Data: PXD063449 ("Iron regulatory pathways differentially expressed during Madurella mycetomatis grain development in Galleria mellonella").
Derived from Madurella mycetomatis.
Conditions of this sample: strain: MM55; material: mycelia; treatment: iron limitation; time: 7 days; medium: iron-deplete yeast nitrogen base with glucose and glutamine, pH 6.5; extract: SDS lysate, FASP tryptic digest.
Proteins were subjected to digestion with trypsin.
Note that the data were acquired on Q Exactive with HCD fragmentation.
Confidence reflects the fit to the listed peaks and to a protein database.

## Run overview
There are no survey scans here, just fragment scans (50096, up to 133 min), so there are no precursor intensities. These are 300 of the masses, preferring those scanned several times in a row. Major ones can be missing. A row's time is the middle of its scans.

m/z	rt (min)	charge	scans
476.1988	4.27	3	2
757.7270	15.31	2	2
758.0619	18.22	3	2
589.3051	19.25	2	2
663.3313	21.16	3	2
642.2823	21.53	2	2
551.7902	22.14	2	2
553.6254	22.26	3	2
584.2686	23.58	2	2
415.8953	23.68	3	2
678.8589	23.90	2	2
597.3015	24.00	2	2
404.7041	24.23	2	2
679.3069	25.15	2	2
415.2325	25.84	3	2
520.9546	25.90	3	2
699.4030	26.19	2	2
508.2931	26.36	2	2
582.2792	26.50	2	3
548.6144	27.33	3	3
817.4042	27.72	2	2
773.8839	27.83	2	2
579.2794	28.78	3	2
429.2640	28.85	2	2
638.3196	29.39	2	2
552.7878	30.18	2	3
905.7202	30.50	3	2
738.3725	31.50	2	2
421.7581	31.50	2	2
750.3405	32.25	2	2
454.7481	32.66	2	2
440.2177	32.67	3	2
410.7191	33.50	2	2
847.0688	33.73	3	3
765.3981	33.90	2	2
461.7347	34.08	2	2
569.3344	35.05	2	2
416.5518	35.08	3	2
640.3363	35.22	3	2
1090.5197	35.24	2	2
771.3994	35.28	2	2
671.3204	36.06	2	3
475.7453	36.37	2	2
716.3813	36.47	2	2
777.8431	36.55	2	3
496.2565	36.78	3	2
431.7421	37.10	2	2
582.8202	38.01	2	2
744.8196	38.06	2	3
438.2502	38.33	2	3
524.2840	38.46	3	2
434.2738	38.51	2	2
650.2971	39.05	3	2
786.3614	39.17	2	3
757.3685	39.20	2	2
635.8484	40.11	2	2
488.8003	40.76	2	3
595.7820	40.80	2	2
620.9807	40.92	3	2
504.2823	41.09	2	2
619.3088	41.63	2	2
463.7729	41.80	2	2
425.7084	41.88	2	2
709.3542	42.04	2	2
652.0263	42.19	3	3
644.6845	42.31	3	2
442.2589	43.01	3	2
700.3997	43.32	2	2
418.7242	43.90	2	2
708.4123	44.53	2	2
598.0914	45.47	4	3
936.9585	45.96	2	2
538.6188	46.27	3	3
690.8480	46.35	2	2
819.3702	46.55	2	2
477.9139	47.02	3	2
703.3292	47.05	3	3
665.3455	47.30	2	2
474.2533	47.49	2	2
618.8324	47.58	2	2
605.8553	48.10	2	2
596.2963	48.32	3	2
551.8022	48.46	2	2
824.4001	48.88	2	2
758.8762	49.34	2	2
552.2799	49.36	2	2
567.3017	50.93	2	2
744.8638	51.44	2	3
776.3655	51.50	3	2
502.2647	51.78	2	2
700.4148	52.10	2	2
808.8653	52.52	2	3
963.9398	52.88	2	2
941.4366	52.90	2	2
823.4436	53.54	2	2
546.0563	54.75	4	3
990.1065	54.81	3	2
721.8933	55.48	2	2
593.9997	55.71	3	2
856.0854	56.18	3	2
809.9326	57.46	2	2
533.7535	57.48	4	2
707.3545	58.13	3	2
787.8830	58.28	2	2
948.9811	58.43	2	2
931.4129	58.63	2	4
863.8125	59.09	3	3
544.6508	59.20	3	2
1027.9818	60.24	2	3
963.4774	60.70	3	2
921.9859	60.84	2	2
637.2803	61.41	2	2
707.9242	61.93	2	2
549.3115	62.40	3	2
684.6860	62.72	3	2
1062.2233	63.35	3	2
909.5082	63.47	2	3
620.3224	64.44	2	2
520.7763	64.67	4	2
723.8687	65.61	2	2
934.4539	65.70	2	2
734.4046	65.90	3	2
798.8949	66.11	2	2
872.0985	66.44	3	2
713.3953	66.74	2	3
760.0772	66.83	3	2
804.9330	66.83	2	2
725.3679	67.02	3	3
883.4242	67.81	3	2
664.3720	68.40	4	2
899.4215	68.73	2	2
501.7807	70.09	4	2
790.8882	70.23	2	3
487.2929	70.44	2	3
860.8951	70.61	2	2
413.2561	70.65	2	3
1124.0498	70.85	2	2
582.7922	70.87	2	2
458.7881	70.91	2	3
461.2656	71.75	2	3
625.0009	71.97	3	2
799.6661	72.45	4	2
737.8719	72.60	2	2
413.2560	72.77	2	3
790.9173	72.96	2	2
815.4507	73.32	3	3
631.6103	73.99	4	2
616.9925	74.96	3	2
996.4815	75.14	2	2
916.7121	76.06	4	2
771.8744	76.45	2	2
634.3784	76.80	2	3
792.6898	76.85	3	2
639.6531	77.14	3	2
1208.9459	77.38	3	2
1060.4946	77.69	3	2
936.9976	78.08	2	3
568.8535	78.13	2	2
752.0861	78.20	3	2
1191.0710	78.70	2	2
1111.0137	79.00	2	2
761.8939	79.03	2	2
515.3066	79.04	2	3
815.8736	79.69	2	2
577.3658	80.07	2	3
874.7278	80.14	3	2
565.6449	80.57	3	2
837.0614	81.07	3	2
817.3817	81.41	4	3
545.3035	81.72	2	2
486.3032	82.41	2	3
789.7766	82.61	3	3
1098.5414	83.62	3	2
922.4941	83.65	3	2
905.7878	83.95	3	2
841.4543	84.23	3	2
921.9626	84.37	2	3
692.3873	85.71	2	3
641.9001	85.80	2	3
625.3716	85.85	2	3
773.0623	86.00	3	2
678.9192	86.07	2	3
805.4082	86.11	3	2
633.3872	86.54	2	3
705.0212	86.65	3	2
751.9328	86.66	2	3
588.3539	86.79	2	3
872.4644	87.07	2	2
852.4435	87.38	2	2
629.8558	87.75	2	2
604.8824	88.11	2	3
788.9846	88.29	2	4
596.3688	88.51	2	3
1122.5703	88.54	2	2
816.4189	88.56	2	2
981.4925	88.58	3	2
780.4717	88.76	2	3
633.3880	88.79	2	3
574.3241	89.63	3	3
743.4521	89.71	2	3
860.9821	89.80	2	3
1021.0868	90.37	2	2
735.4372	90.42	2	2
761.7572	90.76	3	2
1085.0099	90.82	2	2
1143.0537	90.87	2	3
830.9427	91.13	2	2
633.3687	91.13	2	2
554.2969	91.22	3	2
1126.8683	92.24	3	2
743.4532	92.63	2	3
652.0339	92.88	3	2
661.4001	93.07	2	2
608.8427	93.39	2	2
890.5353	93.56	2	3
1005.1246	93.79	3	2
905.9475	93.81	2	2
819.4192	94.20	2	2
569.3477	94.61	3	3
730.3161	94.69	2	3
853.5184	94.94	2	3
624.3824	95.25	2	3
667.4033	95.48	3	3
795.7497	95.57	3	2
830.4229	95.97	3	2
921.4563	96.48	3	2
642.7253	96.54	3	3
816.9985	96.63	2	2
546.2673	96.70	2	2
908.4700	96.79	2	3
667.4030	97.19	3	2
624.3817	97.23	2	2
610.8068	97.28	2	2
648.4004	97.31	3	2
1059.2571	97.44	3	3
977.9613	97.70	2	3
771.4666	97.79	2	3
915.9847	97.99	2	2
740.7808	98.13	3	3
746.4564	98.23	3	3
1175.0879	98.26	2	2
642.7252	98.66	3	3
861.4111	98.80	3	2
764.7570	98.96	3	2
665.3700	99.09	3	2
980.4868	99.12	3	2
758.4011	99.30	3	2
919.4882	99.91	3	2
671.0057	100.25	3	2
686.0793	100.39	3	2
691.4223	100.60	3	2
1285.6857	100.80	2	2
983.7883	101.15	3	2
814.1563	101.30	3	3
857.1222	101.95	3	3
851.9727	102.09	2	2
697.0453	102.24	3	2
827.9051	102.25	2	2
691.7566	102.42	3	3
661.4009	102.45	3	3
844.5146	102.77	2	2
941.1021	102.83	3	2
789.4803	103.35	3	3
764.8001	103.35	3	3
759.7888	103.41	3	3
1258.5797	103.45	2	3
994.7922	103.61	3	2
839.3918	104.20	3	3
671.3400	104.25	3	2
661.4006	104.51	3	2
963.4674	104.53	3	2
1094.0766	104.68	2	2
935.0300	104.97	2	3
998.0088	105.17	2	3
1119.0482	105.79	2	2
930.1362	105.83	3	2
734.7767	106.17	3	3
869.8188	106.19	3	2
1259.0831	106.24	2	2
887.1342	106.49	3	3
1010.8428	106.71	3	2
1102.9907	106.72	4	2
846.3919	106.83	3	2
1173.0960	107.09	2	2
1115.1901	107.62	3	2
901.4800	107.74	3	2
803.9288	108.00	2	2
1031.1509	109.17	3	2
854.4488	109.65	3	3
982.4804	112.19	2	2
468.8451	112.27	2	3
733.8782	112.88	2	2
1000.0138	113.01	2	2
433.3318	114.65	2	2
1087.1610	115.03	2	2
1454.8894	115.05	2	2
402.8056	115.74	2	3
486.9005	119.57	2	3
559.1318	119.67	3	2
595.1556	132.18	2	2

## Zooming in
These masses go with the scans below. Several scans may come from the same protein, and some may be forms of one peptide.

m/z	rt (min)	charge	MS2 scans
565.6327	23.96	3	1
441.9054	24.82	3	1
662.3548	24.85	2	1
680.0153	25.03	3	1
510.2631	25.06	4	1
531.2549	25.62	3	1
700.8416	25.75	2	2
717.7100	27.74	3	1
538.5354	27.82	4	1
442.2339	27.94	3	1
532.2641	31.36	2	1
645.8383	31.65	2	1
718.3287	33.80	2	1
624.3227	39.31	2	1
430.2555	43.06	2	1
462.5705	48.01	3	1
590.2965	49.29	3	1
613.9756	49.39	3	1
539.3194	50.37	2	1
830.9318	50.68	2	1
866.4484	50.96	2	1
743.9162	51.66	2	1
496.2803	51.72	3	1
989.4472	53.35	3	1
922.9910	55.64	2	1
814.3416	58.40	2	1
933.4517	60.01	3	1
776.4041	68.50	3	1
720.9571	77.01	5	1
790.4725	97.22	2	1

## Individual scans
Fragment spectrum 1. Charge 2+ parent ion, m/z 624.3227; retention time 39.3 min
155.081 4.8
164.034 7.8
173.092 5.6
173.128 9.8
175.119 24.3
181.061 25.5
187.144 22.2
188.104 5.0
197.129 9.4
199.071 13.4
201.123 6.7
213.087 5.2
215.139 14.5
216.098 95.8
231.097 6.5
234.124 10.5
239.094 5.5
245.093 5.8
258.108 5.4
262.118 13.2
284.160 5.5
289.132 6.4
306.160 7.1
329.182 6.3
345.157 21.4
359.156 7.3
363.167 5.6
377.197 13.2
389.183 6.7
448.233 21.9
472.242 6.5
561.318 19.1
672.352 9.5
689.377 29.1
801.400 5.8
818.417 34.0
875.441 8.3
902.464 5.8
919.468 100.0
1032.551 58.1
Sequence: SQITEQLAAMR
Reliability: 99%
Source protein: Eukaryotic translation initiation factor 3 subunit L (MMYC01_207783, A0A175VRR6)
Labelled peaks: 175.119 -> y1, 187.144 -> int. IT-CO, 188.104 -> a2, 197.129 -> int. IT-H2O, 199.071 -> b2-NH3, 213.087 -> int. TE-H2O, 215.139 -> int. IT, 216.098 -> b2, 231.097 -> int. TE, 258.108 -> int. EQ, 289.132 -> y2-NH3, 306.160 -> y2, 329.182 -> b3, 359.156 -> int. TEQ, 377.197 -> y3, 448.233 -> y4, 472.242 -> int. QITE, 561.318 -> y5, 672.352 -> y6-NH3, 689.377 -> y6, 801.400 -> y7-NH3, 818.417 -> y7, 919.468 -> y8, 1032.551 -> y9

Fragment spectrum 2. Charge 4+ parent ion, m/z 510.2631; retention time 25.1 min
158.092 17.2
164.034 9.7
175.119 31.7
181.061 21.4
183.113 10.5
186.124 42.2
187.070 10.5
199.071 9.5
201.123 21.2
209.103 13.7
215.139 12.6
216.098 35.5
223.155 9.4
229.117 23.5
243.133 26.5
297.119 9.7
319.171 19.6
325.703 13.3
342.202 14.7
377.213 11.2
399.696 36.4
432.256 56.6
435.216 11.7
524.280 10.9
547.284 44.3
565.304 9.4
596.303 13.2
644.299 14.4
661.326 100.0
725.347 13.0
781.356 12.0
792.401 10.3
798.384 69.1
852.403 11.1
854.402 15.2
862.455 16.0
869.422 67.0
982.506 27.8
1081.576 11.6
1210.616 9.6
Sequence: SQQGEGKIEVIAHNDLSGR
Reliability: 99%
Source protein: 60S ribosomal protein L22 (MMYC01_206214, A0A175VVU1)
Labelled peaks: 158.092 -> y1-NH3, 175.119 -> y1, 183.113 -> int. LS-H2O, 186.124 -> int. GK, 187.070 -> int. GE, 199.071 -> b2-NH3, 201.123 -> int. LS, 209.103 -> int. AH, 215.139 -> int. IE-CO, 216.098 -> b2, 229.117 -> int. EV, 243.133 -> int. IE, 319.171 -> y3, 342.202 -> int. IEV, 399.696 -> y7^2, 432.256 -> y4, 435.216 -> y8^2, 547.284 -> y5, 644.299 -> y6-NH3, 661.326 -> y6, 781.356 -> y7-NH3, 798.384 -> y7, 852.403 -> y8-NH3, 869.422 -> y8, 982.506 -> y9, 1081.576 -> y10, 1210.616 -> y11

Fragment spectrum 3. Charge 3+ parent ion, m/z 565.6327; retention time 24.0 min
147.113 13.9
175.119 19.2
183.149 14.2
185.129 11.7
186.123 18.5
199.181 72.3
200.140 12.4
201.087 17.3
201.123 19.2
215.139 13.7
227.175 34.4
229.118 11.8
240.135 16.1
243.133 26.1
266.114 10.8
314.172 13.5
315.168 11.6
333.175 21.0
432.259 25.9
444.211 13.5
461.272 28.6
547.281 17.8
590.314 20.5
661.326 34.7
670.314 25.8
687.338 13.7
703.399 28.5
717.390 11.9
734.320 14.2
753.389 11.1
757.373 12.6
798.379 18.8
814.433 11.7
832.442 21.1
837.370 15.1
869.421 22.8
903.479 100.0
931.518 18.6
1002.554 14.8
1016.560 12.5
Against scan 2, this peptide measures about 343.15 Da lighter. Shared peaks include scan 2's y1, y4, y5, y6, y7 and y8.
Sequence: GEGKIEVIAHNDLSGR
Reliability: 90%
Source protein: 60S ribosomal protein L22 (MMYC01_206214, A0A175VVU1)
Labelled peaks: 175.119 -> y1, 432.259 -> y4, 547.281 -> y5, 661.326 -> y6, 717.390 -> y13-H2O^2, 798.379 -> y7, 869.421 -> y8, 1016.560 -> b10-H2O

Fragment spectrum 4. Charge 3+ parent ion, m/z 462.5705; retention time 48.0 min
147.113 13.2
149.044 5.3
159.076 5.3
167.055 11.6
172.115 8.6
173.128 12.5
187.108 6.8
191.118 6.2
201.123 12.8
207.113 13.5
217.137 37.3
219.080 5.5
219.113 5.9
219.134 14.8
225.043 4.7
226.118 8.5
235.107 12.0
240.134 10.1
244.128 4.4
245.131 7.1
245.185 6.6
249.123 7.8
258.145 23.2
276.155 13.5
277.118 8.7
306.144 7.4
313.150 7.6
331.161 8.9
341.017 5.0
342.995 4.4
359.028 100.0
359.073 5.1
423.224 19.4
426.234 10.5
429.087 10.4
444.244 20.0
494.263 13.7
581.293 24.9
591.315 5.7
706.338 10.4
Sequence: SDKIFDVSAFEK
Reliability: 99%
Source protein: 60S ribosomal protein L22 (MMYC01_206214, A0A175VVU1)
Labelled peaks: 147.113 -> y1, 258.145 -> y2-H2O, 276.155 -> y2, 306.144 -> int. SAF, 313.150 -> b3-H2O, 331.161 -> b3, 423.224 -> y3, 426.234 -> b4-H2O, 444.244 -> b4, 494.263 -> y4, 581.293 -> y5, 591.315 -> b5, 706.338 -> b6

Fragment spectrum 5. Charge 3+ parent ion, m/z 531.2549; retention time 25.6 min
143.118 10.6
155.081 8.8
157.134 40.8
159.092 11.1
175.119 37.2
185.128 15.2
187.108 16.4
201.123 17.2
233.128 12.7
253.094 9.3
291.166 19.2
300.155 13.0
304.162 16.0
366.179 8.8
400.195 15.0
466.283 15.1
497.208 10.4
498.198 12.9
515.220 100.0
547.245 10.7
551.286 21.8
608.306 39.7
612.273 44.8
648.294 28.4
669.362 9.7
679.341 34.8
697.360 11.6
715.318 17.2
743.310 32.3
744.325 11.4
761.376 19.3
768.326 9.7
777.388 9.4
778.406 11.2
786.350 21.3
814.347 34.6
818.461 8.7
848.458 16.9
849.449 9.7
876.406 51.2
Sequence: RNEDPMAVAGPYGSK
Reliability: 99%
Source protein: Eukaryotic translation initiation factor 3 subunit L (MMYC01_207783, A0A175VRR6)
Labelled peaks: 155.081 -> int. GP, 291.166 -> y3, 400.195 -> b3, 497.208 -> b4-H2O, 498.198 -> b4-NH3, 515.220 -> b4, 551.286 -> y5, 608.306 -> y6, 612.273 -> b5, 679.341 -> y7, 715.318 -> a6, 743.310 -> b6, 761.376 -> y8-NH3, 778.406 -> y8, 814.347 -> b7, 849.449 -> y9

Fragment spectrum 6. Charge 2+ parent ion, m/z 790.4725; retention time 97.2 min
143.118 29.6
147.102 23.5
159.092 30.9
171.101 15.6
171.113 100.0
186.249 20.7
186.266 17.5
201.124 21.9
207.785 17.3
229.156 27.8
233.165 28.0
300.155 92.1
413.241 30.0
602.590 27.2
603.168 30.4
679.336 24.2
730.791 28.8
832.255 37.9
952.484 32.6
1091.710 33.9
Sequence: unassigned

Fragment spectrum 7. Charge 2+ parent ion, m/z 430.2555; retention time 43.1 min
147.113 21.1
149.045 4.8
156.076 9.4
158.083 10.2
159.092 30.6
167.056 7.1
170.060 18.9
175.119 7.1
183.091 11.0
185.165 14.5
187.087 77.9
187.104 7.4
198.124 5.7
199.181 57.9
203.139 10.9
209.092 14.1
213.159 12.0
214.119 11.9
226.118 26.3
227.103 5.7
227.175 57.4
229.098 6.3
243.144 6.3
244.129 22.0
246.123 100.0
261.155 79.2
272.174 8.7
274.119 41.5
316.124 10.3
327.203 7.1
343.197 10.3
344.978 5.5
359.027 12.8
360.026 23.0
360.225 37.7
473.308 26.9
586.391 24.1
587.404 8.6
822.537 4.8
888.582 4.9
Sequence: SWLLVNK
Reliability: 99%
Source protein: Eukaryotic translation initiation factor 3 subunit L (MMYC01_207783, A0A175VRR6)
Labelled peaks: 147.113 -> y1, 159.092 -> immonium W, 185.165 -> int. LV-CO, 199.181 -> int. LL-CO, 213.159 -> int. LV, 214.119 -> int. VN, 227.175 -> int. LL, 243.144 -> y2-H2O, 244.129 -> y2-NH3, 246.123 -> a2, 261.155 -> y2, 274.119 -> b2, 327.203 -> int. LVN, 343.197 -> y3-NH3, 360.225 -> y3, 473.308 -> y4, 586.391 -> y5

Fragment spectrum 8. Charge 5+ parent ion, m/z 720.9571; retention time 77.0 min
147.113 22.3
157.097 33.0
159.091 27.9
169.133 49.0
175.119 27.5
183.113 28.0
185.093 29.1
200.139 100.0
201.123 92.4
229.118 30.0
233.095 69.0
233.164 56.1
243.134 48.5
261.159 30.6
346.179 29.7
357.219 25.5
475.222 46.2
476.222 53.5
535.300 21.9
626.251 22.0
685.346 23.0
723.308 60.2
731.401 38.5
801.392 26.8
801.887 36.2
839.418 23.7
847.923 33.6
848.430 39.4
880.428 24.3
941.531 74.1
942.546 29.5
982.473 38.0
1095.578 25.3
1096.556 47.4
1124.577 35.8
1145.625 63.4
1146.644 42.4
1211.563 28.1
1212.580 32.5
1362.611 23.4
Sequence: FISPVPPDFEHPEANIDPIDHHLSIFMEEVK with an M+1 precursor
Reliability: 60%
Other contenders: anything else [40%]
Source protein: Eukaryotic translation initiation factor 3 subunit L (MMYC01_207783, A0A175VRR6), if the peptide is right
Labelled peaks: 147.113 -> y1, 233.164 -> a2, 261.159 -> b2, 357.219 -> y3-H2O, 685.346 -> y11^2, 839.418 -> y14-NH3^2, 847.923 -> y14^2, 848.430 -> y14^2 13C, 982.473 -> y8, 1095.578 -> y9

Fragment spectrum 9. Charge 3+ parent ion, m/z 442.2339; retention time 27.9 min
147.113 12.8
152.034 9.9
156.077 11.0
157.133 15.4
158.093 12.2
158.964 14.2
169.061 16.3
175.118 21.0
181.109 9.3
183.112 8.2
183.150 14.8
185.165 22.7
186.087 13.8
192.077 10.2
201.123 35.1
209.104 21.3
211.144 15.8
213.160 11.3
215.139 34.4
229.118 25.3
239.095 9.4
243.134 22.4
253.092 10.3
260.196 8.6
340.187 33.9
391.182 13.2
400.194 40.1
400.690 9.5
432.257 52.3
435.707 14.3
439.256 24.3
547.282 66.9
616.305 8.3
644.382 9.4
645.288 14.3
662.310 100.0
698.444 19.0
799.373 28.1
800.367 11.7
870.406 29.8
Compared with scan 3, this peptide measures about 370.20 Da lighter. Shared peaks include that scan's y1, y4 and y5.
Sequence: IEVIAHN(+0.98)DLSGR
Reliability: 99%
Source protein: 60S ribosomal protein L22 (MMYC01_206214, A0A175VVU1)
Labelled peaks: 158.093 -> y1-NH3, 175.118 -> y1, 181.109 -> int. AH-CO, 183.112 -> int. LS-H2O, 185.165 -> int. VI-CO, 201.123 -> int. LS, 209.104 -> int. AH, 213.160 -> int. VI, 215.139 -> a2, 229.118 -> int. EV, 243.134 -> b2, 253.092 -> int. HN(+0.98), 391.182 -> y7-H2O^2, 432.257 -> y4, 435.707 -> y8^2, 547.282 -> y5, 645.288 -> y6-NH3, 662.310 -> y6, 799.373 -> y7, 870.406 -> y8

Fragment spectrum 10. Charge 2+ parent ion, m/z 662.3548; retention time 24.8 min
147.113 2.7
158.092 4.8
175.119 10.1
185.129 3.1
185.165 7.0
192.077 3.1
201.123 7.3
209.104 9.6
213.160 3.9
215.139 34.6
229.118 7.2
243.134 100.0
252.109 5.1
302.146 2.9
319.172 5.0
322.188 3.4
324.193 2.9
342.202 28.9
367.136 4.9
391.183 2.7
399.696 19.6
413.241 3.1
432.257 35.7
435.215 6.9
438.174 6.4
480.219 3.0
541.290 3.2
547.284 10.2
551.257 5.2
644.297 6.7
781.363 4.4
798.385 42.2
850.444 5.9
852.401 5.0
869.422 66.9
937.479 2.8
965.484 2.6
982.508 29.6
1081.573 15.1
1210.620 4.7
Against scan 9, this peptide measures about 0.98 Da lighter. Shared peaks include that scan's b2, y1, y4 and y5. Shifted by that mass, divided by the ion's charge: scan 9's y7 to 798.385, y8 to 869.422, y8^2 to 435.215.
Sequence: IEVIAHNDLSGR
Reliability: 99%
Source protein: 60S ribosomal protein L22 (MMYC01_206214, A0A175VVU1)
Labelled peaks: 158.092 -> y1-NH3, 175.119 -> y1, 185.129 -> int. IA, 185.165 -> int. VI-CO, 201.123 -> int. LS, 209.104 -> int. AH, 213.160 -> int. VI, 215.139 -> a2, 229.118 -> int. EV, 243.134 -> b2, 252.109 -> int. HN, 302.146 -> y3-NH3, 319.172 -> y3, 322.188 -> int. IAH, 324.193 -> b3-H2O, 342.202 -> b3, 367.136 -> int. HND, 391.183 -> y7-NH3^2, 399.696 -> y7^2, 413.241 -> int. EVIA, 432.257 -> y4, 435.215 -> y8^2, 438.174 -> int. AHND, 480.219 -> int. HNDL, 541.290 -> y10^2, 547.284 -> y5, 644.297 -> y6-NH3, 781.363 -> y7-NH3, 798.385 -> y7, 852.401 -> y8-NH3, 869.422 -> y8, 965.484 -> y9-NH3, 982.508 -> y9, 1081.573 -> y10, 1210.620 -> y11

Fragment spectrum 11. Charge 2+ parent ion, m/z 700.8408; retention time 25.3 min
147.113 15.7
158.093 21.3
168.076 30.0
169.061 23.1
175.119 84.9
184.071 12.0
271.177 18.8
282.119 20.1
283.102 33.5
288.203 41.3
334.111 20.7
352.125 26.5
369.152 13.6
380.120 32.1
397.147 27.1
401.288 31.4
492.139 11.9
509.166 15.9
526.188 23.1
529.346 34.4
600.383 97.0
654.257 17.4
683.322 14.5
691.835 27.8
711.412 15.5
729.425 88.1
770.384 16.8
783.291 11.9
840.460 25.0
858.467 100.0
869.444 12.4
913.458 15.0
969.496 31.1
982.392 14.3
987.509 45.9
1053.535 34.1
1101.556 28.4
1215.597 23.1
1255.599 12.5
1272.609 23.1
Sequence: QGNNEEEAQILR
Reliability: 99%
Source protein: Eukaryotic translation initiation factor 3 subunit L (MMYC01_207783, A0A175VRR6)
Labelled peaks: 158.093 -> a2, 168.076 -> b2-H2O, 169.061 -> b2-NH3, 175.119 -> y1, 271.177 -> y2-NH3, 282.119 -> b3-H2O, 283.102 -> b3-NH3, 288.203 -> y2, 397.147 -> b4-NH3, 401.288 -> y3, 526.188 -> b5-NH3, 529.346 -> y4, 600.383 -> y5, 691.835 -> parent-H2O^2, 711.412 -> y6-H2O, 729.425 -> y6, 783.291 -> b7-H2O, 840.460 -> y7-H2O, 858.467 -> y7, 969.496 -> y8-H2O, 982.392 -> b9-H2O, 987.509 -> y8, 1101.556 -> y9, 1215.597 -> y10, 1255.599 -> y11-NH3, 1272.609 -> y11

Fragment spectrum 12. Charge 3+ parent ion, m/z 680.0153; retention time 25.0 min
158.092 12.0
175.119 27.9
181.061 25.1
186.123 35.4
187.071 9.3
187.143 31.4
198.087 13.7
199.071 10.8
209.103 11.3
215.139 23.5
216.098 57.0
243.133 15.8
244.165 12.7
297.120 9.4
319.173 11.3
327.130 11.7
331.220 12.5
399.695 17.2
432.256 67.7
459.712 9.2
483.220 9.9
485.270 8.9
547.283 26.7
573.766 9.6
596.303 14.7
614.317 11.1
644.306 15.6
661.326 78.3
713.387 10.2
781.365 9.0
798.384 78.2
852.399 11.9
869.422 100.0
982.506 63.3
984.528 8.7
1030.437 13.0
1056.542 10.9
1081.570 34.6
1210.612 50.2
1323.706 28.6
The same neutral mass as scan 2, at another charge and at about the same time. Recurring here: scan 2's y5, y6, y7, y7^2, y8, y9, y10 and y11.
Sequence: SQQGEGKIEVIAHNDLSGR
Reliability: 99%
Source protein: 60S ribosomal protein L22 (MMYC01_206214, A0A175VVU1)
Labelled peaks: 158.092 -> y1-NH3, 175.119 -> y1, 186.123 -> int. GK, 187.071 -> int. GE, 198.087 -> b2-H2O, 199.071 -> b2-NH3, 209.103 -> int. AH, 215.139 -> int. IE-CO, 216.098 -> b2, 243.133 -> int. IE, 319.173 -> y3, 327.130 -> b3-NH3, 399.695 -> y7^2, 432.256 -> y4, 547.283 -> y5, 661.326 -> y6, 781.365 -> y7-NH3, 798.384 -> y7, 852.399 -> y8-NH3, 869.422 -> y8, 982.506 -> y9, 1081.570 -> y10, 1210.612 -> y11, 1323.706 -> y12

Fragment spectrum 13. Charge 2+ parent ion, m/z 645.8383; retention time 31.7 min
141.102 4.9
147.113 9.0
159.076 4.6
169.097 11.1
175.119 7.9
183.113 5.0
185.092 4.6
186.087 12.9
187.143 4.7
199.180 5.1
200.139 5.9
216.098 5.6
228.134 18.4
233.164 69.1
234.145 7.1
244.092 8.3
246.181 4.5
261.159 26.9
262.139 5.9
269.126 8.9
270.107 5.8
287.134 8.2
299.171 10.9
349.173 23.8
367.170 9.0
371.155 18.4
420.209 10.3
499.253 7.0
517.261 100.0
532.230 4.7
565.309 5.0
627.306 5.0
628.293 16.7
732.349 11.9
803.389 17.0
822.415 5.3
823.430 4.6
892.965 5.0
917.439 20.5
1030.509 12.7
Sequence: FIINASQPASDK
Reliability: 99%
Source protein: 60S ribosomal protein L22 (MMYC01_206214, A0A175VVU1)
Labelled peaks: 141.102 -> int. PA-CO, 147.113 -> y1, 159.076 -> int. AS, 169.097 -> int. PA, 186.087 -> int. NA, 200.139 -> int. IN-CO, 216.098 -> int. SQ, 228.134 -> int. IN, 233.164 -> a2, 261.159 -> b2, 262.139 -> y2, 269.126 -> int. ASQ-H2O, 287.134 -> int. ASQ, 299.171 -> int. INA, 349.173 -> y3, 371.155 -> int. PASD, 420.209 -> y4, 499.253 -> y5-H2O, 517.261 -> y5, 627.306 -> y6-H2O, 628.293 -> y6-NH3, 732.349 -> y7, 803.389 -> y8, 917.439 -> y9, 1030.509 -> y10

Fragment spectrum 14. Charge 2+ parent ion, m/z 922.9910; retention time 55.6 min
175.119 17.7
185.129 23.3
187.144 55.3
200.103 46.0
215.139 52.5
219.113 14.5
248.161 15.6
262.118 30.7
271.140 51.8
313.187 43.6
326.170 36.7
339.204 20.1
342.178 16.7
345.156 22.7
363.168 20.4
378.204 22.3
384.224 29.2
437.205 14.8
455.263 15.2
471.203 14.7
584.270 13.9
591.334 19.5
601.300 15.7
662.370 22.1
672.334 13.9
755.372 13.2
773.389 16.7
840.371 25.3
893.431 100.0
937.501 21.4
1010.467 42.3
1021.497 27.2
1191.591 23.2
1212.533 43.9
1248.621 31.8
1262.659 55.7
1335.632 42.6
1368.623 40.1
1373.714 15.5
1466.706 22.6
Sequence: LAQAAQPLDFQATLETK
Reliability: 99%
Source protein: Eukaryotic translation initiation factor 3 subunit L (MMYC01_207783, A0A175VRR6)
Labelled peaks: 185.129 -> b2, 248.161 -> y2, 271.140 -> int. AQA, 313.187 -> b3, 326.170 -> int. PLD, 339.204 -> int. QPL, 342.178 -> int. AQAA, 384.224 -> b4, 455.263 -> b5, 591.334 -> y5, 601.300 -> int. PLDFQ, 662.370 -> y6, 672.334 -> int. PLDFQA, 937.501 -> y8, 1262.659 -> y11

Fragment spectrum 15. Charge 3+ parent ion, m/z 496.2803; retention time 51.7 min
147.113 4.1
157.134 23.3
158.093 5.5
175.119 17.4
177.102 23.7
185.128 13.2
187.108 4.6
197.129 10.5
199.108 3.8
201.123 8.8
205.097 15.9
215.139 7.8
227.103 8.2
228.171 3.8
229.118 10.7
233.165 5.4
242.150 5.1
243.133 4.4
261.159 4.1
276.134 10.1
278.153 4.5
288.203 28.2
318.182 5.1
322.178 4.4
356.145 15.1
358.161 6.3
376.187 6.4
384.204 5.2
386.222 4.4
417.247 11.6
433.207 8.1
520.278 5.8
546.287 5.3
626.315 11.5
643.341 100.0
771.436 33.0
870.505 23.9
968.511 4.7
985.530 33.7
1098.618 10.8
Sequence: LAGFLDVKPEELR
Reliability: 99%
Source protein: Eukaryotic translation initiation factor 3 subunit L (MMYC01_207783, A0A175VRR6)
Labelled peaks: 157.134 -> a2, 158.093 -> y1-NH3, 175.119 -> y1, 177.102 -> int. GF-CO, 185.128 -> b2, 199.108 -> int. PE-CO, 201.123 -> int. LD-CO, 205.097 -> int. GF, 215.139 -> int. EL-CO, 227.103 -> int. PE, 228.171 -> int. VK, 229.118 -> int. LD, 233.165 -> int. FL-CO, 242.150 -> b3, 243.133 -> int. EL, 261.159 -> int. FL, 276.134 -> int. AGF, 288.203 -> y2, 318.182 -> int. GFL, 322.178 -> y5^2, 356.145 -> int. PEE, 376.187 -> int. FLD, 386.222 -> y6^2, 417.247 -> y3, 433.207 -> int. GFLD, 546.287 -> y4, 626.315 -> y5-NH3, 643.341 -> y5, 771.436 -> y6, 870.505 -> y7, 968.511 -> y8-NH3, 985.530 -> y8, 1098.618 -> y9

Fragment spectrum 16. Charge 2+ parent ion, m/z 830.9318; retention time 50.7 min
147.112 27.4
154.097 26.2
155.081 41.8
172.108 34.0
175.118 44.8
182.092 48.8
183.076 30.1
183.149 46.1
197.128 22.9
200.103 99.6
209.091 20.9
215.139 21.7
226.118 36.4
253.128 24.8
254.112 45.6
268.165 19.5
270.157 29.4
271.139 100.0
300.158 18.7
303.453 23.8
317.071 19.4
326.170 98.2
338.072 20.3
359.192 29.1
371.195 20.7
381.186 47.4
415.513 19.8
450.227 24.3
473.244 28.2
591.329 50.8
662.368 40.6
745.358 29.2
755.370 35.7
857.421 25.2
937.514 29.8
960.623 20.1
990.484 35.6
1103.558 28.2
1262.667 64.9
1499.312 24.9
Relative to scan 14, this peptide measures about 184.12 Da lighter. The peaks in common include scan 14's y5, y6, y8 and y11. Shifted by that mass: that scan's b4 to 200.103 (b2 here), b5 to 271.139 (b3 here).
Sequence: QAAQPLDFQATLETK
Reliability: 99%
Source protein: Eukaryotic translation initiation factor 3 subunit L (MMYC01_207783, A0A175VRR6)
Labelled peaks: 147.112 -> y1, 172.108 -> a2, 182.092 -> b2-H2O, 183.076 -> b2-NH3, 197.128 -> int. TL-H2O, 200.103 -> b2, 215.139 -> int. TL, 226.118 -> int. QP, 253.128 -> b3-H2O, 254.112 -> b3-NH3, 271.139 -> b3, 326.170 -> int. PLD, 359.192 -> y3-H2O, 381.186 -> b4-H2O, 591.329 -> y5, 662.368 -> y6, 937.514 -> y8, 1262.667 -> y11

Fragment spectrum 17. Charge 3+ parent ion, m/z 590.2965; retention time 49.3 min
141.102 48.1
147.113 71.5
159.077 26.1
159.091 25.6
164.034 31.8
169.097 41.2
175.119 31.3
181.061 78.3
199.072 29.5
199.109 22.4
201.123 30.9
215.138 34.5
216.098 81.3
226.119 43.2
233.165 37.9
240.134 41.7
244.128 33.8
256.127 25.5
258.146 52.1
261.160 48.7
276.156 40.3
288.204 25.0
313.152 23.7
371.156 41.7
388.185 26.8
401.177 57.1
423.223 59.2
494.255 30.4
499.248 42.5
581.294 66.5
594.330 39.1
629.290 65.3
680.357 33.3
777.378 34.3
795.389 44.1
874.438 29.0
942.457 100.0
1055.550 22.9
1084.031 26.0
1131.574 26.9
Relative to scan 4, the neutral mass is about 383.18 Da heavier. Recurring here: scan 4's y1, y2, y3, y4 and y5.
Sequence: SQPASDKIFDVSAFEK
Reliability: 99%
Source protein: 60S ribosomal protein L22 (MMYC01_206214, A0A175VVU1)
Labelled peaks: 141.102 -> int. PA-CO, 147.113 -> y1, 159.077 -> int. AS, 169.097 -> int. PA, 199.072 -> b2-NH3, 216.098 -> b2, 226.119 -> int. QP, 233.165 -> int. IF-CO, 244.128 -> int. DK, 256.127 -> int. PAS, 258.146 -> y2-H2O, 261.160 -> int. IF, 276.156 -> y2, 313.152 -> b3, 371.156 -> int. PASD, 423.223 -> y3, 494.255 -> y4, 581.294 -> y5, 680.357 -> y6, 777.378 -> y7-H2O, 795.389 -> y7, 942.457 -> y8, 1055.550 -> y9

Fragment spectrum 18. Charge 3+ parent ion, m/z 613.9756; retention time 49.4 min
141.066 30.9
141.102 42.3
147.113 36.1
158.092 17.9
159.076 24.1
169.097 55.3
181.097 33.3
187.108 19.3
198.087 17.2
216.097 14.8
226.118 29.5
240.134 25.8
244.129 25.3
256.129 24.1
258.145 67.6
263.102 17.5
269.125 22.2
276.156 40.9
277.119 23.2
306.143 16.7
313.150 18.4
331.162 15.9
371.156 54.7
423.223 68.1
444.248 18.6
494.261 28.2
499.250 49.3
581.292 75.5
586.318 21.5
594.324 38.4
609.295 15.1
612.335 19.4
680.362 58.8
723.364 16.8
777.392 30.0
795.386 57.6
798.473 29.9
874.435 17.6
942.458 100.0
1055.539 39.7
Relative to scan 17, the neutral mass is about 71.04 Da heavier. Shared peaks include that scan's y2, y3, y4, y5, y6, y7, y8 and y9.
Sequence: ASQPASDKIFDVSAFEK
Reliability: 99%
Source protein: 60S ribosomal protein L22 (MMYC01_206214, A0A175VVU1)
Labelled peaks: 141.066 -> b2-H2O, 141.102 -> int. PA-CO, 147.113 -> y1, 159.076 -> b2, 169.097 -> int. PA, 187.108 -> int. VS, 198.087 -> int. SQ-H2O, 216.097 -> int. SQ, 226.118 -> int. QP, 244.129 -> int. DK, 256.129 -> int. PAS, 258.145 -> y2-H2O, 263.102 -> int. FD, 269.125 -> b3-H2O, 276.156 -> y2, 277.119 -> int. FE, 306.143 -> int. SAF, 313.150 -> int. SQP, 331.162 -> int. SDK, 371.156 -> int. PASD, 423.223 -> y3, 444.248 -> int. SDKI, 494.261 -> y4, 499.250 -> int. PASDK, 581.292 -> y5, 612.335 -> int. PASDKI, 680.362 -> y6, 777.392 -> y14^2, 795.386 -> y7, 942.458 -> y8, 1055.539 -> y9

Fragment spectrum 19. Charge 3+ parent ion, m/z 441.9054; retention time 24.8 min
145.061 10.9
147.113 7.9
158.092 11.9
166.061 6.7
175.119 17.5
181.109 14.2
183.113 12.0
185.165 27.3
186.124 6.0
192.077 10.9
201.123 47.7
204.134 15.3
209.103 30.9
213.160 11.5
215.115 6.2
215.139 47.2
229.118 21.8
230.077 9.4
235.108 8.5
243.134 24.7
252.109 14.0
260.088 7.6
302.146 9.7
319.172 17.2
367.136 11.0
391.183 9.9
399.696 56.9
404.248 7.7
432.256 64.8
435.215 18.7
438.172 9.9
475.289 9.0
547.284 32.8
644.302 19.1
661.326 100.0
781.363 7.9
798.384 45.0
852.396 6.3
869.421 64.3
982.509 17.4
The same neutral mass as scan 10, at another charge and at about the same time. The peaks in common include scan 10's y3, y4, y5, y7, y7^2, y8, y8^2 and y9.
Sequence: IEVIAHNDLSGR
Reliability: 99%
Source protein: 60S ribosomal protein L22 (MMYC01_206214, A0A175VVU1)
Labelled peaks: 145.061 -> int. SG, 158.092 -> y1-NH3, 175.119 -> y1, 181.109 -> int. AH-CO, 183.113 -> int. LS-H2O, 185.165 -> int. VI-CO, 201.123 -> int. LS, 209.103 -> int. AH, 213.160 -> int. VI, 215.115 -> y2-NH3, 215.139 -> a2, 229.118 -> int. EV, 230.077 -> int. ND, 243.134 -> b2, 252.109 -> int. HN, 302.146 -> y3-NH3, 319.172 -> y3, 367.136 -> int. HND, 391.183 -> y7-NH3^2, 399.696 -> y7^2, 432.256 -> y4, 435.215 -> y8^2, 438.172 -> int. AHND, 547.284 -> y5, 644.302 -> y6-NH3, 661.326 -> y6, 781.363 -> y7-NH3, 798.384 -> y7, 852.396 -> y8-NH3, 869.421 -> y8, 982.509 -> y9

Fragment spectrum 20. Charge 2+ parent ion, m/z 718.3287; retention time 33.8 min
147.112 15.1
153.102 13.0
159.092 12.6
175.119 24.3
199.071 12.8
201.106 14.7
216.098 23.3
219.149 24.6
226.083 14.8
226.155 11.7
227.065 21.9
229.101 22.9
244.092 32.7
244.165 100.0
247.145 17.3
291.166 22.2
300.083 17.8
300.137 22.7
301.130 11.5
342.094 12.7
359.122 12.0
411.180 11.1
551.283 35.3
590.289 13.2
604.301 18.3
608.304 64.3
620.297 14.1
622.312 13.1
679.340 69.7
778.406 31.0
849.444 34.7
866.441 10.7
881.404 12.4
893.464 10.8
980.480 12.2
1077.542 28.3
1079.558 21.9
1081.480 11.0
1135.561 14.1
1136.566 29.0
Compared with scan 5, the neutral mass is about 156.10 Da lighter. Shared peaks include scan 5's y3, y5, y6, y7, y8 and y9. Shifted by that mass: scan 5's b3 to 244.092 (b2 here), b4 to 359.122 (b3 here).
Sequence: NEDPMAVAGPYGSK
Reliability: 99%
Source protein: Eukaryotic translation initiation factor 3 subunit L (MMYC01_207783, A0A175VRR6)
Labelled peaks: 147.112 -> y1, 201.106 -> int. PM-CO, 216.098 -> a2, 226.083 -> b2-H2O, 227.065 -> b2-NH3, 229.101 -> int. PM, 244.092 -> b2, 291.166 -> y3, 300.137 -> int. PMA, 342.094 -> b3-NH3, 359.122 -> b3, 551.283 -> y5, 590.289 -> y6-H2O, 608.304 -> y6, 679.340 -> y7, 778.406 -> y8, 849.444 -> y9, 980.480 -> y10, 1077.542 -> y11

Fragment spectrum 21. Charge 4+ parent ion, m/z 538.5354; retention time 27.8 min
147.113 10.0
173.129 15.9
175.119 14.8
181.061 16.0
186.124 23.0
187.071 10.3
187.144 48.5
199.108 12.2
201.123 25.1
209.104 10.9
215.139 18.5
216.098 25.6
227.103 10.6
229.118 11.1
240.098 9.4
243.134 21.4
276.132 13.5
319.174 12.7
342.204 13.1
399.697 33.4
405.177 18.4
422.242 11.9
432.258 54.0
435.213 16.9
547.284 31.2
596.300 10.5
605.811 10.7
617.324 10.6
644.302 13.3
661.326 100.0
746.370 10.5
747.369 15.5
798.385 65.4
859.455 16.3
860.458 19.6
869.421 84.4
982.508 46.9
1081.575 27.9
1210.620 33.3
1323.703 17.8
Compared with scan 12, the neutral mass is about 113.09 Da heavier. Shared peaks include that scan's y6, y7, y7^2, y8, y9, y10, y11 and y12.
Sequence: ISQQGEGKIEVIAHNDLSGR
Reliability: 99%
Source protein: 60S ribosomal protein L22 (MMYC01_206214, A0A175VVU1)
Labelled peaks: 173.129 -> a2, 175.119 -> y1, 186.124 -> int. GK, 187.071 -> int. GE, 201.123 -> b2, 209.104 -> int. AH, 215.139 -> int. IE-CO, 216.098 -> int. SQ, 229.118 -> int. EV, 243.134 -> int. IE, 319.174 -> y3, 342.204 -> int. IEV, 399.697 -> y7^2, 432.258 -> y4, 435.213 -> y8^2, 547.284 -> y5, 605.811 -> y11^2, 644.302 -> y6-NH3, 661.326 -> y6, 798.385 -> y7, 869.421 -> y8, 982.508 -> y9, 1081.575 -> y10, 1210.620 -> y11, 1323.703 -> y12

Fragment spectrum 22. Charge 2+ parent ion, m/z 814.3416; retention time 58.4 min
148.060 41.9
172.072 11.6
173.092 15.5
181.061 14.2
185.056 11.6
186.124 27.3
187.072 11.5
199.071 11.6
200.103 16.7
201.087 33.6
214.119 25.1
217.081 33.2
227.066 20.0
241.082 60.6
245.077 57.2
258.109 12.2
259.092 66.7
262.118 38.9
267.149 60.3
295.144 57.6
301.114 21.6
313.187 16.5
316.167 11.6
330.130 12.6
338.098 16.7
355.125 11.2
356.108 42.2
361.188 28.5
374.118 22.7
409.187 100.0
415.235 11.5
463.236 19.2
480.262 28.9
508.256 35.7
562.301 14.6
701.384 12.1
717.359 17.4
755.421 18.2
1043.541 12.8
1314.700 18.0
Sequence: FFNVVNGEAEEDEE
Reliability: 85%
Other contenders: anything else [15%]
Source protein: 60S ribosomal protein L22 (MMYC01_206214, A0A175VVU1)
Labelled peaks: 148.060 -> y1, 258.109 -> int. GEA, 259.092 -> y2-H2O, 267.149 -> a2, 295.144 -> b2, 301.114 -> int. NGE, 313.187 -> int. NVV, 330.130 -> int. EAE, 361.188 -> int. FNV, 374.118 -> y3-H2O, 409.187 -> b3, 480.262 -> a4, 508.256 -> b4

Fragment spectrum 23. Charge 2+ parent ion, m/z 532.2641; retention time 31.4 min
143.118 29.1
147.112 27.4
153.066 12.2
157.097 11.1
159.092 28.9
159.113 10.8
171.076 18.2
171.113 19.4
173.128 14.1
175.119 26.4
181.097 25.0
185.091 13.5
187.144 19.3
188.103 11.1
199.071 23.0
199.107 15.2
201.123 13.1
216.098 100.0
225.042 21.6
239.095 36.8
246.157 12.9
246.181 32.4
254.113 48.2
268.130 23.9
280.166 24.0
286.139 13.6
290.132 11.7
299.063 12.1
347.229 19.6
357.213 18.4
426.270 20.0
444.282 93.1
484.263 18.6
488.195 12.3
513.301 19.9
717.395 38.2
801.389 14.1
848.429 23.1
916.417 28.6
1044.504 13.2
Sequence: TNMWSPTVK
Reliability: 99%
Source protein: Eukaryotic translation initiation factor 3 subunit L (MMYC01_207783, A0A175VRR6)
Labelled peaks: 147.112 -> y1, 157.097 -> int. SP-CO, 159.092 -> immonium W, 171.113 -> int. PT-CO, 173.128 -> int. TV-CO, 181.097 -> int. PT-H2O, 185.091 -> int. SP, 188.103 -> a2, 199.071 -> b2-NH3, 199.107 -> int. PT, 201.123 -> int. TV, 216.098 -> b2, 246.181 -> y2, 268.130 -> int. SPT-H2O, 286.139 -> int. SPT, 347.229 -> y3, 426.270 -> y4-H2O, 444.282 -> y4, 513.301 -> y5-H2O, 717.395 -> y6, 848.429 -> y7

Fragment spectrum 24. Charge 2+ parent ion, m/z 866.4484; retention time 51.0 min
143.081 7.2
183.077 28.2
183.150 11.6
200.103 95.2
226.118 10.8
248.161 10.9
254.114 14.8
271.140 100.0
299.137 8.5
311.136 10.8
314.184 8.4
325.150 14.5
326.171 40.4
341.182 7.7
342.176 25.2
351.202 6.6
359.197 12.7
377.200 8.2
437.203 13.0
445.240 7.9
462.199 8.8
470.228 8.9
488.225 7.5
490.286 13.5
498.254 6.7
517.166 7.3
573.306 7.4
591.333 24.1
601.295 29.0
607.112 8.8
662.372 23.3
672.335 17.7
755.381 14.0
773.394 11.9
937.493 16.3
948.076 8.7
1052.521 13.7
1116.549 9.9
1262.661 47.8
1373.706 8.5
Against scan 16, this peptide measures about 71.03 Da heavier. Recurring here: that scan's y5, y6, y8 and y11. Moved by the same mass: scan 16's b2 to 271.140 (b3 here), b3 to 342.176 (b4 here).
Sequence: AQAAQPLDFQATLETK
Reliability: 99%
Source protein: Eukaryotic translation initiation factor 3 subunit L (MMYC01_207783, A0A175VRR6)
Labelled peaks: 143.081 -> int. AA, 183.077 -> b2-NH3, 200.103 -> b2, 226.118 -> int. QP, 248.161 -> y2, 254.114 -> b3-NH3, 271.140 -> b3, 314.184 -> a4, 325.150 -> b4-NH3, 326.171 -> int. PLD, 342.176 -> b4, 359.197 -> y3-H2O, 377.200 -> y3, 462.199 -> int. DFQA, 470.228 -> b5, 490.286 -> y4, 591.333 -> y5, 601.295 -> int. PLDFQ, 662.372 -> y6, 672.335 -> int. PLDFQA, 773.394 -> y7-NH3, 937.493 -> y8, 1052.521 -> y9, 1262.661 -> y11, 1373.706 -> y12-NH3

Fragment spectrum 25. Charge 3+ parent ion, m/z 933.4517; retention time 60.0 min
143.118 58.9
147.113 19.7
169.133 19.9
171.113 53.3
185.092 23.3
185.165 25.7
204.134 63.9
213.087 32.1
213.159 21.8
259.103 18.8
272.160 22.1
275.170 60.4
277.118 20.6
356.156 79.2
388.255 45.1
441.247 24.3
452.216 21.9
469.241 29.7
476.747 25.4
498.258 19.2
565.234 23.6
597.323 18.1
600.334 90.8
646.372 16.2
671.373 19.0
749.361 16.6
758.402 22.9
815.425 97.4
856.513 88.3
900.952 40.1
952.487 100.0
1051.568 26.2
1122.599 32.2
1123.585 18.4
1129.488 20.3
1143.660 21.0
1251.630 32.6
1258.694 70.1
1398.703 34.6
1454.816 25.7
Sequence: none found

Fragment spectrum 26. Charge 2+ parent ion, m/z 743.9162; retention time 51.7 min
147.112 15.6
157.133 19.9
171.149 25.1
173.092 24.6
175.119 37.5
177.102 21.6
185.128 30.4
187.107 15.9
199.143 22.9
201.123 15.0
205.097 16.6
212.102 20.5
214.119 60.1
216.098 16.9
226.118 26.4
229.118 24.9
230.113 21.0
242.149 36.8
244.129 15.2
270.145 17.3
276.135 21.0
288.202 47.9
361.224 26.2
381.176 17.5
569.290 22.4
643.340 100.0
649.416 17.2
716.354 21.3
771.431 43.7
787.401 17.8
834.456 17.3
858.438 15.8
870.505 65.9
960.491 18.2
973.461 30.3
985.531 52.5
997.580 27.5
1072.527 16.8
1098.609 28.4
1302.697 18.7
The same neutral mass as scan 15, in a different charge state and at about the same time. Recurring here: that scan's b3, y1, y2, y5, y6, y7, y8 and y9.
Sequence: LAGFLDVKPEELR
Reliability: 99%
Source protein: Eukaryotic translation initiation factor 3 subunit L (MMYC01_207783, A0A175VRR6)
Labelled peaks: 157.133 -> a2, 175.119 -> y1, 177.102 -> int. GF-CO, 185.128 -> b2, 201.123 -> int. LD-CO, 205.097 -> int. GF, 229.118 -> int. LD, 242.149 -> b3, 276.135 -> int. AGF, 288.202 -> y2, 643.340 -> y5, 771.431 -> y6, 870.505 -> y7, 985.531 -> y8, 1098.609 -> y9, 1302.697 -> y11
Likely co-fragmented peptide: VSTEVDAAFSFSTK, 2+, precursor 744.86. Ions: 147.112 -> y1, 187.107 -> b2, 569.290 -> y5, 787.401 -> y7, 858.438 -> y8, 973.461 -> y9, 1072.527 -> y10

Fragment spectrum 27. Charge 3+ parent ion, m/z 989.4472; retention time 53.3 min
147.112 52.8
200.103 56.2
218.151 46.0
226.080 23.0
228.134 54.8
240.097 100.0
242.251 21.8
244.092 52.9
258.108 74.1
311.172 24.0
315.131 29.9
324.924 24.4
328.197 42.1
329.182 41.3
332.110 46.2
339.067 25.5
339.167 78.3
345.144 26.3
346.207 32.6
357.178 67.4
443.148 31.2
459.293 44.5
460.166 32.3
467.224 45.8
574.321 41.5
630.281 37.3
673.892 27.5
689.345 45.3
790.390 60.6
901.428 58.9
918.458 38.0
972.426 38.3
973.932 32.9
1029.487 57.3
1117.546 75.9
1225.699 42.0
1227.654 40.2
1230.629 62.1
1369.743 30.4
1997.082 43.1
Sequence: EQVQYEGGMDDVDQAALAQQTDDIQAK
Reliability: 90%
Source protein: Eukaryotic translation initiation factor 3 subunit L (MMYC01_207783, A0A175VRR6)
Labelled peaks: 147.112 -> y1, 200.103 -> int. QA, 218.151 -> y2, 228.134 -> int. QV, 240.097 -> b2-H2O, 244.092 -> int. DQ, 258.108 -> b2, 315.131 -> int. DQA, 328.197 -> y3-H2O, 329.182 -> a3, 332.110 -> int. TDD, 339.167 -> b3-H2O, 346.207 -> y3, 357.178 -> b3, 459.293 -> y4, 460.166 -> int. QTDD, 467.224 -> b4-H2O, 574.321 -> y5, 630.281 -> b5-H2O, 689.345 -> y6, 790.390 -> y7, 901.428 -> y8-NH3, 918.458 -> y8, 1029.487 -> y9-NH3, 1117.546 -> y10, 1230.629 -> y11

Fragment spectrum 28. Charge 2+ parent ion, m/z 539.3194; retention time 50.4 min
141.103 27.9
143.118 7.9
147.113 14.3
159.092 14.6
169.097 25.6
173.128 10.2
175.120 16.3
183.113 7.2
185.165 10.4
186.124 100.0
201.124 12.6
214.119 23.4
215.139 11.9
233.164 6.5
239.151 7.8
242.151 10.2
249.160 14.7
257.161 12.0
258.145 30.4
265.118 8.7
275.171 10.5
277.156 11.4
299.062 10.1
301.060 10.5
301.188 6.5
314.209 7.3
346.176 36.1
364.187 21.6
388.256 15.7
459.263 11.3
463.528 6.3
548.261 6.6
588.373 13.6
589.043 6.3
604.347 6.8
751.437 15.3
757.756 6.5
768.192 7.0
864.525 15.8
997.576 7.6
Sequence: NVLYSLIQK
Reliability: 99%
Source protein: Eukaryotic translation initiation factor 3 subunit L (MMYC01_207783, A0A175VRR6)
Labelled peaks: 147.113 -> y1, 186.124 -> a2, 214.119 -> b2, 257.161 -> y2-H2O, 258.145 -> y2-NH3, 275.171 -> y2, 314.209 -> int. SLI, 346.176 -> int. LYS-H2O, 364.187 -> int. LYS, 388.256 -> y3, 588.373 -> y5, 751.437 -> y6, 864.525 -> y7

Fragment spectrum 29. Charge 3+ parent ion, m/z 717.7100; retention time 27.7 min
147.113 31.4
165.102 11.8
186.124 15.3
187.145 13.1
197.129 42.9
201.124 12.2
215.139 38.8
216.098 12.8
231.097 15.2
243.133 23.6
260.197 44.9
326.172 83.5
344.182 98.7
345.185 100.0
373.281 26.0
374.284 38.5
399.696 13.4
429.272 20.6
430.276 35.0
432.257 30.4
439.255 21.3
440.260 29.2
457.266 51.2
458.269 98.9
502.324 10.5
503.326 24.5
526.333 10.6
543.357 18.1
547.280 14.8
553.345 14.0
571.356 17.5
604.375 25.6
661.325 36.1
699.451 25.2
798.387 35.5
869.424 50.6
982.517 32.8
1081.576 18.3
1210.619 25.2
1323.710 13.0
The same neutral mass as scan 21, in a different charge state and at about the same time. The peaks in common include that scan's y6, y7, y7^2, y8, y9, y10, y11 and y12.
Sequence: ISQQGEGKIEVIAHNDLSGR
Reliability: 99%
Source protein: 60S ribosomal protein L22 (MMYC01_206214, A0A175VVU1)
Labelled peaks: 201.124 -> b2, 399.696 -> y7^2, 432.257 -> y4, 547.280 -> y5, 661.325 -> y6, 798.387 -> y7, 869.424 -> y8, 982.517 -> y9, 1081.576 -> y10, 1210.619 -> y11, 1323.710 -> y12

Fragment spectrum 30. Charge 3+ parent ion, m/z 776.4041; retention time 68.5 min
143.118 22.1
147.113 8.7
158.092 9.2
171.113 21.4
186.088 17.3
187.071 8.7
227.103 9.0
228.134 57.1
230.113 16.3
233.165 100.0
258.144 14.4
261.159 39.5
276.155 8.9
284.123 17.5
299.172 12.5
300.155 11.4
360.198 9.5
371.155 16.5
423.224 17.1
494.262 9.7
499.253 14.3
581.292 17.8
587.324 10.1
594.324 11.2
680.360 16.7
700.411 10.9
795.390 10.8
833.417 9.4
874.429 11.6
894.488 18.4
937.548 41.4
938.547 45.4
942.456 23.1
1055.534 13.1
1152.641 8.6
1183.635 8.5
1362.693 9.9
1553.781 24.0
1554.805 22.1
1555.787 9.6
Against scan 18, the neutral mass is about 487.29 Da heavier. Shared peaks include scan 18's y2, y3, y4, y5, y6, y7, y8 and y9.
Sequence: FIINASQPASDKIFDVSAFEK
Reliability: 99%
Source protein: 60S ribosomal protein L22 (MMYC01_206214, A0A175VVU1)
Labelled peaks: 147.113 -> y1, 158.092 -> int. NA-CO, 186.088 -> int. NA, 228.134 -> int. IN, 233.165 -> a2, 258.144 -> y2-H2O, 261.159 -> b2, 276.155 -> y2, 299.172 -> int. INA, 371.155 -> int. PASD, 423.224 -> y3, 494.262 -> y4, 499.253 -> int. PASDK, 581.292 -> y5, 680.360 -> y6, 795.390 -> y7, 942.456 -> y8, 1055.534 -> y9, 1183.635 -> y10, 1553.781 -> y14

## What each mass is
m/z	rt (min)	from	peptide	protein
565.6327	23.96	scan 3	GEGKIEVIAHNDLSGR	60S ribosomal protein L22 (A0A175VVU1)
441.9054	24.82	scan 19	IEVIAHNDLSGR	60S ribosomal protein L22 (A0A175VVU1)
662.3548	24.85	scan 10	IEVIAHNDLSGR	60S ribosomal protein L22 (A0A175VVU1)
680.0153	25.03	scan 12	SQQGEGKIEVIAHNDLSGR	60S ribosomal protein L22 (A0A175VVU1)
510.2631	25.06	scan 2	SQQGEGKIEVIAHNDLSGR	60S ribosomal protein L22 (A0A175VVU1)
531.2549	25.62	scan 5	RNEDPMAVAGPYGSK	Eukaryotic translation initiation factor 3 subunit L (A0A175VRR6)
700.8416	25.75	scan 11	QGNNEEEAQILR	Eukaryotic translation initiation factor 3 subunit L (A0A175VRR6)
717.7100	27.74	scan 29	ISQQGEGKIEVIAHNDLSGR	60S ribosomal protein L22 (A0A175VVU1)
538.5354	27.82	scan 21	ISQQGEGKIEVIAHNDLSGR	60S ribosomal protein L22 (A0A175VVU1)
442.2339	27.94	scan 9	IEVIAHN(+0.98)DLSGR	60S ribosomal protein L22 (A0A175VVU1)
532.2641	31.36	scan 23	TNMWSPTVK	Eukaryotic translation initiation factor 3 subunit L (A0A175VRR6)
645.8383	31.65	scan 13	FIINASQPASDK	60S ribosomal protein L22 (A0A175VVU1)
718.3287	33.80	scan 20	NEDPMAVAGPYGSK	Eukaryotic translation initiation factor 3 subunit L (A0A175VRR6)
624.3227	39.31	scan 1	SQITEQLAAMR	Eukaryotic translation initiation factor 3 subunit L (A0A175VRR6)
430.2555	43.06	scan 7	SWLLVNK	Eukaryotic translation initiation factor 3 subunit L (A0A175VRR6)
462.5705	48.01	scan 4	SDKIFDVSAFEK	60S ribosomal protein L22 (A0A175VVU1)
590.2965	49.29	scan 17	SQPASDKIFDVSAFEK	60S ribosomal protein L22 (A0A175VVU1)
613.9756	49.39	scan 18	ASQPASDKIFDVSAFEK	60S ribosomal protein L22 (A0A175VVU1)
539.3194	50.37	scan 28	NVLYSLIQK	Eukaryotic translation initiation factor 3 subunit L (A0A175VRR6)
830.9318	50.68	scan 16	QAAQPLDFQATLETK	Eukaryotic translation initiation factor 3 subunit L (A0A175VRR6)
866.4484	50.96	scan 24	AQAAQPLDFQATLETK	Eukaryotic translation initiation factor 3 subunit L (A0A175VRR6)
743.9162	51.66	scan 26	LAGFLDVKPEELR	Eukaryotic translation initiation factor 3 subunit L (A0A175VRR6)
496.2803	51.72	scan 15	LAGFLDVKPEELR	Eukaryotic translation initiation factor 3 subunit L (A0A175VRR6)
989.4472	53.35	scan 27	EQVQYEGGMDDVDQAALAQQTDDIQAK	Eukaryotic translation initiation factor 3 subunit L (A0A175VRR6)
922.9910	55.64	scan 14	LAQAAQPLDFQATLETK	Eukaryotic translation initiation factor 3 subunit L (A0A175VRR6)
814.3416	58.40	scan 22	FFNVVNGEAEEDEE	60S ribosomal protein L22 (A0A175VVU1)
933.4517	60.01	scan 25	unknown	-
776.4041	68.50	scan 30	FIINASQPASDKIFDVSAFEK	60S ribosomal protein L22 (A0A175VVU1)
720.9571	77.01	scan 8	FISPVPPDFEHPEANIDPIDHHLSIFMEEVK with an M+1 precursor (uncertain)	Eukaryotic translation initiation factor 3 subunit L (A0A175VRR6), if the peptide is right
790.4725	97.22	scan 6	unknown	-

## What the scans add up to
- Scans 1, 5, 7, 11, 14, 15, 16, 20, 23, 24, 26, 27 and 28: 12 peptides of Eukaryotic translation initiation factor 3 subunit L (MMYC01_207783, A0A175VRR6). These scans cover residues 31-74, 130-141, 154-188, 377-385 and 399-418 of its 475 residues. Scan 8 may belong here too.
- Scans 2, 3, 4, 9, 10, 12, 13, 17, 18, 19, 21, 22, 29 and 30: 10 peptides of 60S ribosomal protein L22 (MMYC01_206214, A0A175VVU1). These scans cover residues 21-41, 62-81 and 114-127 of its 127 residues.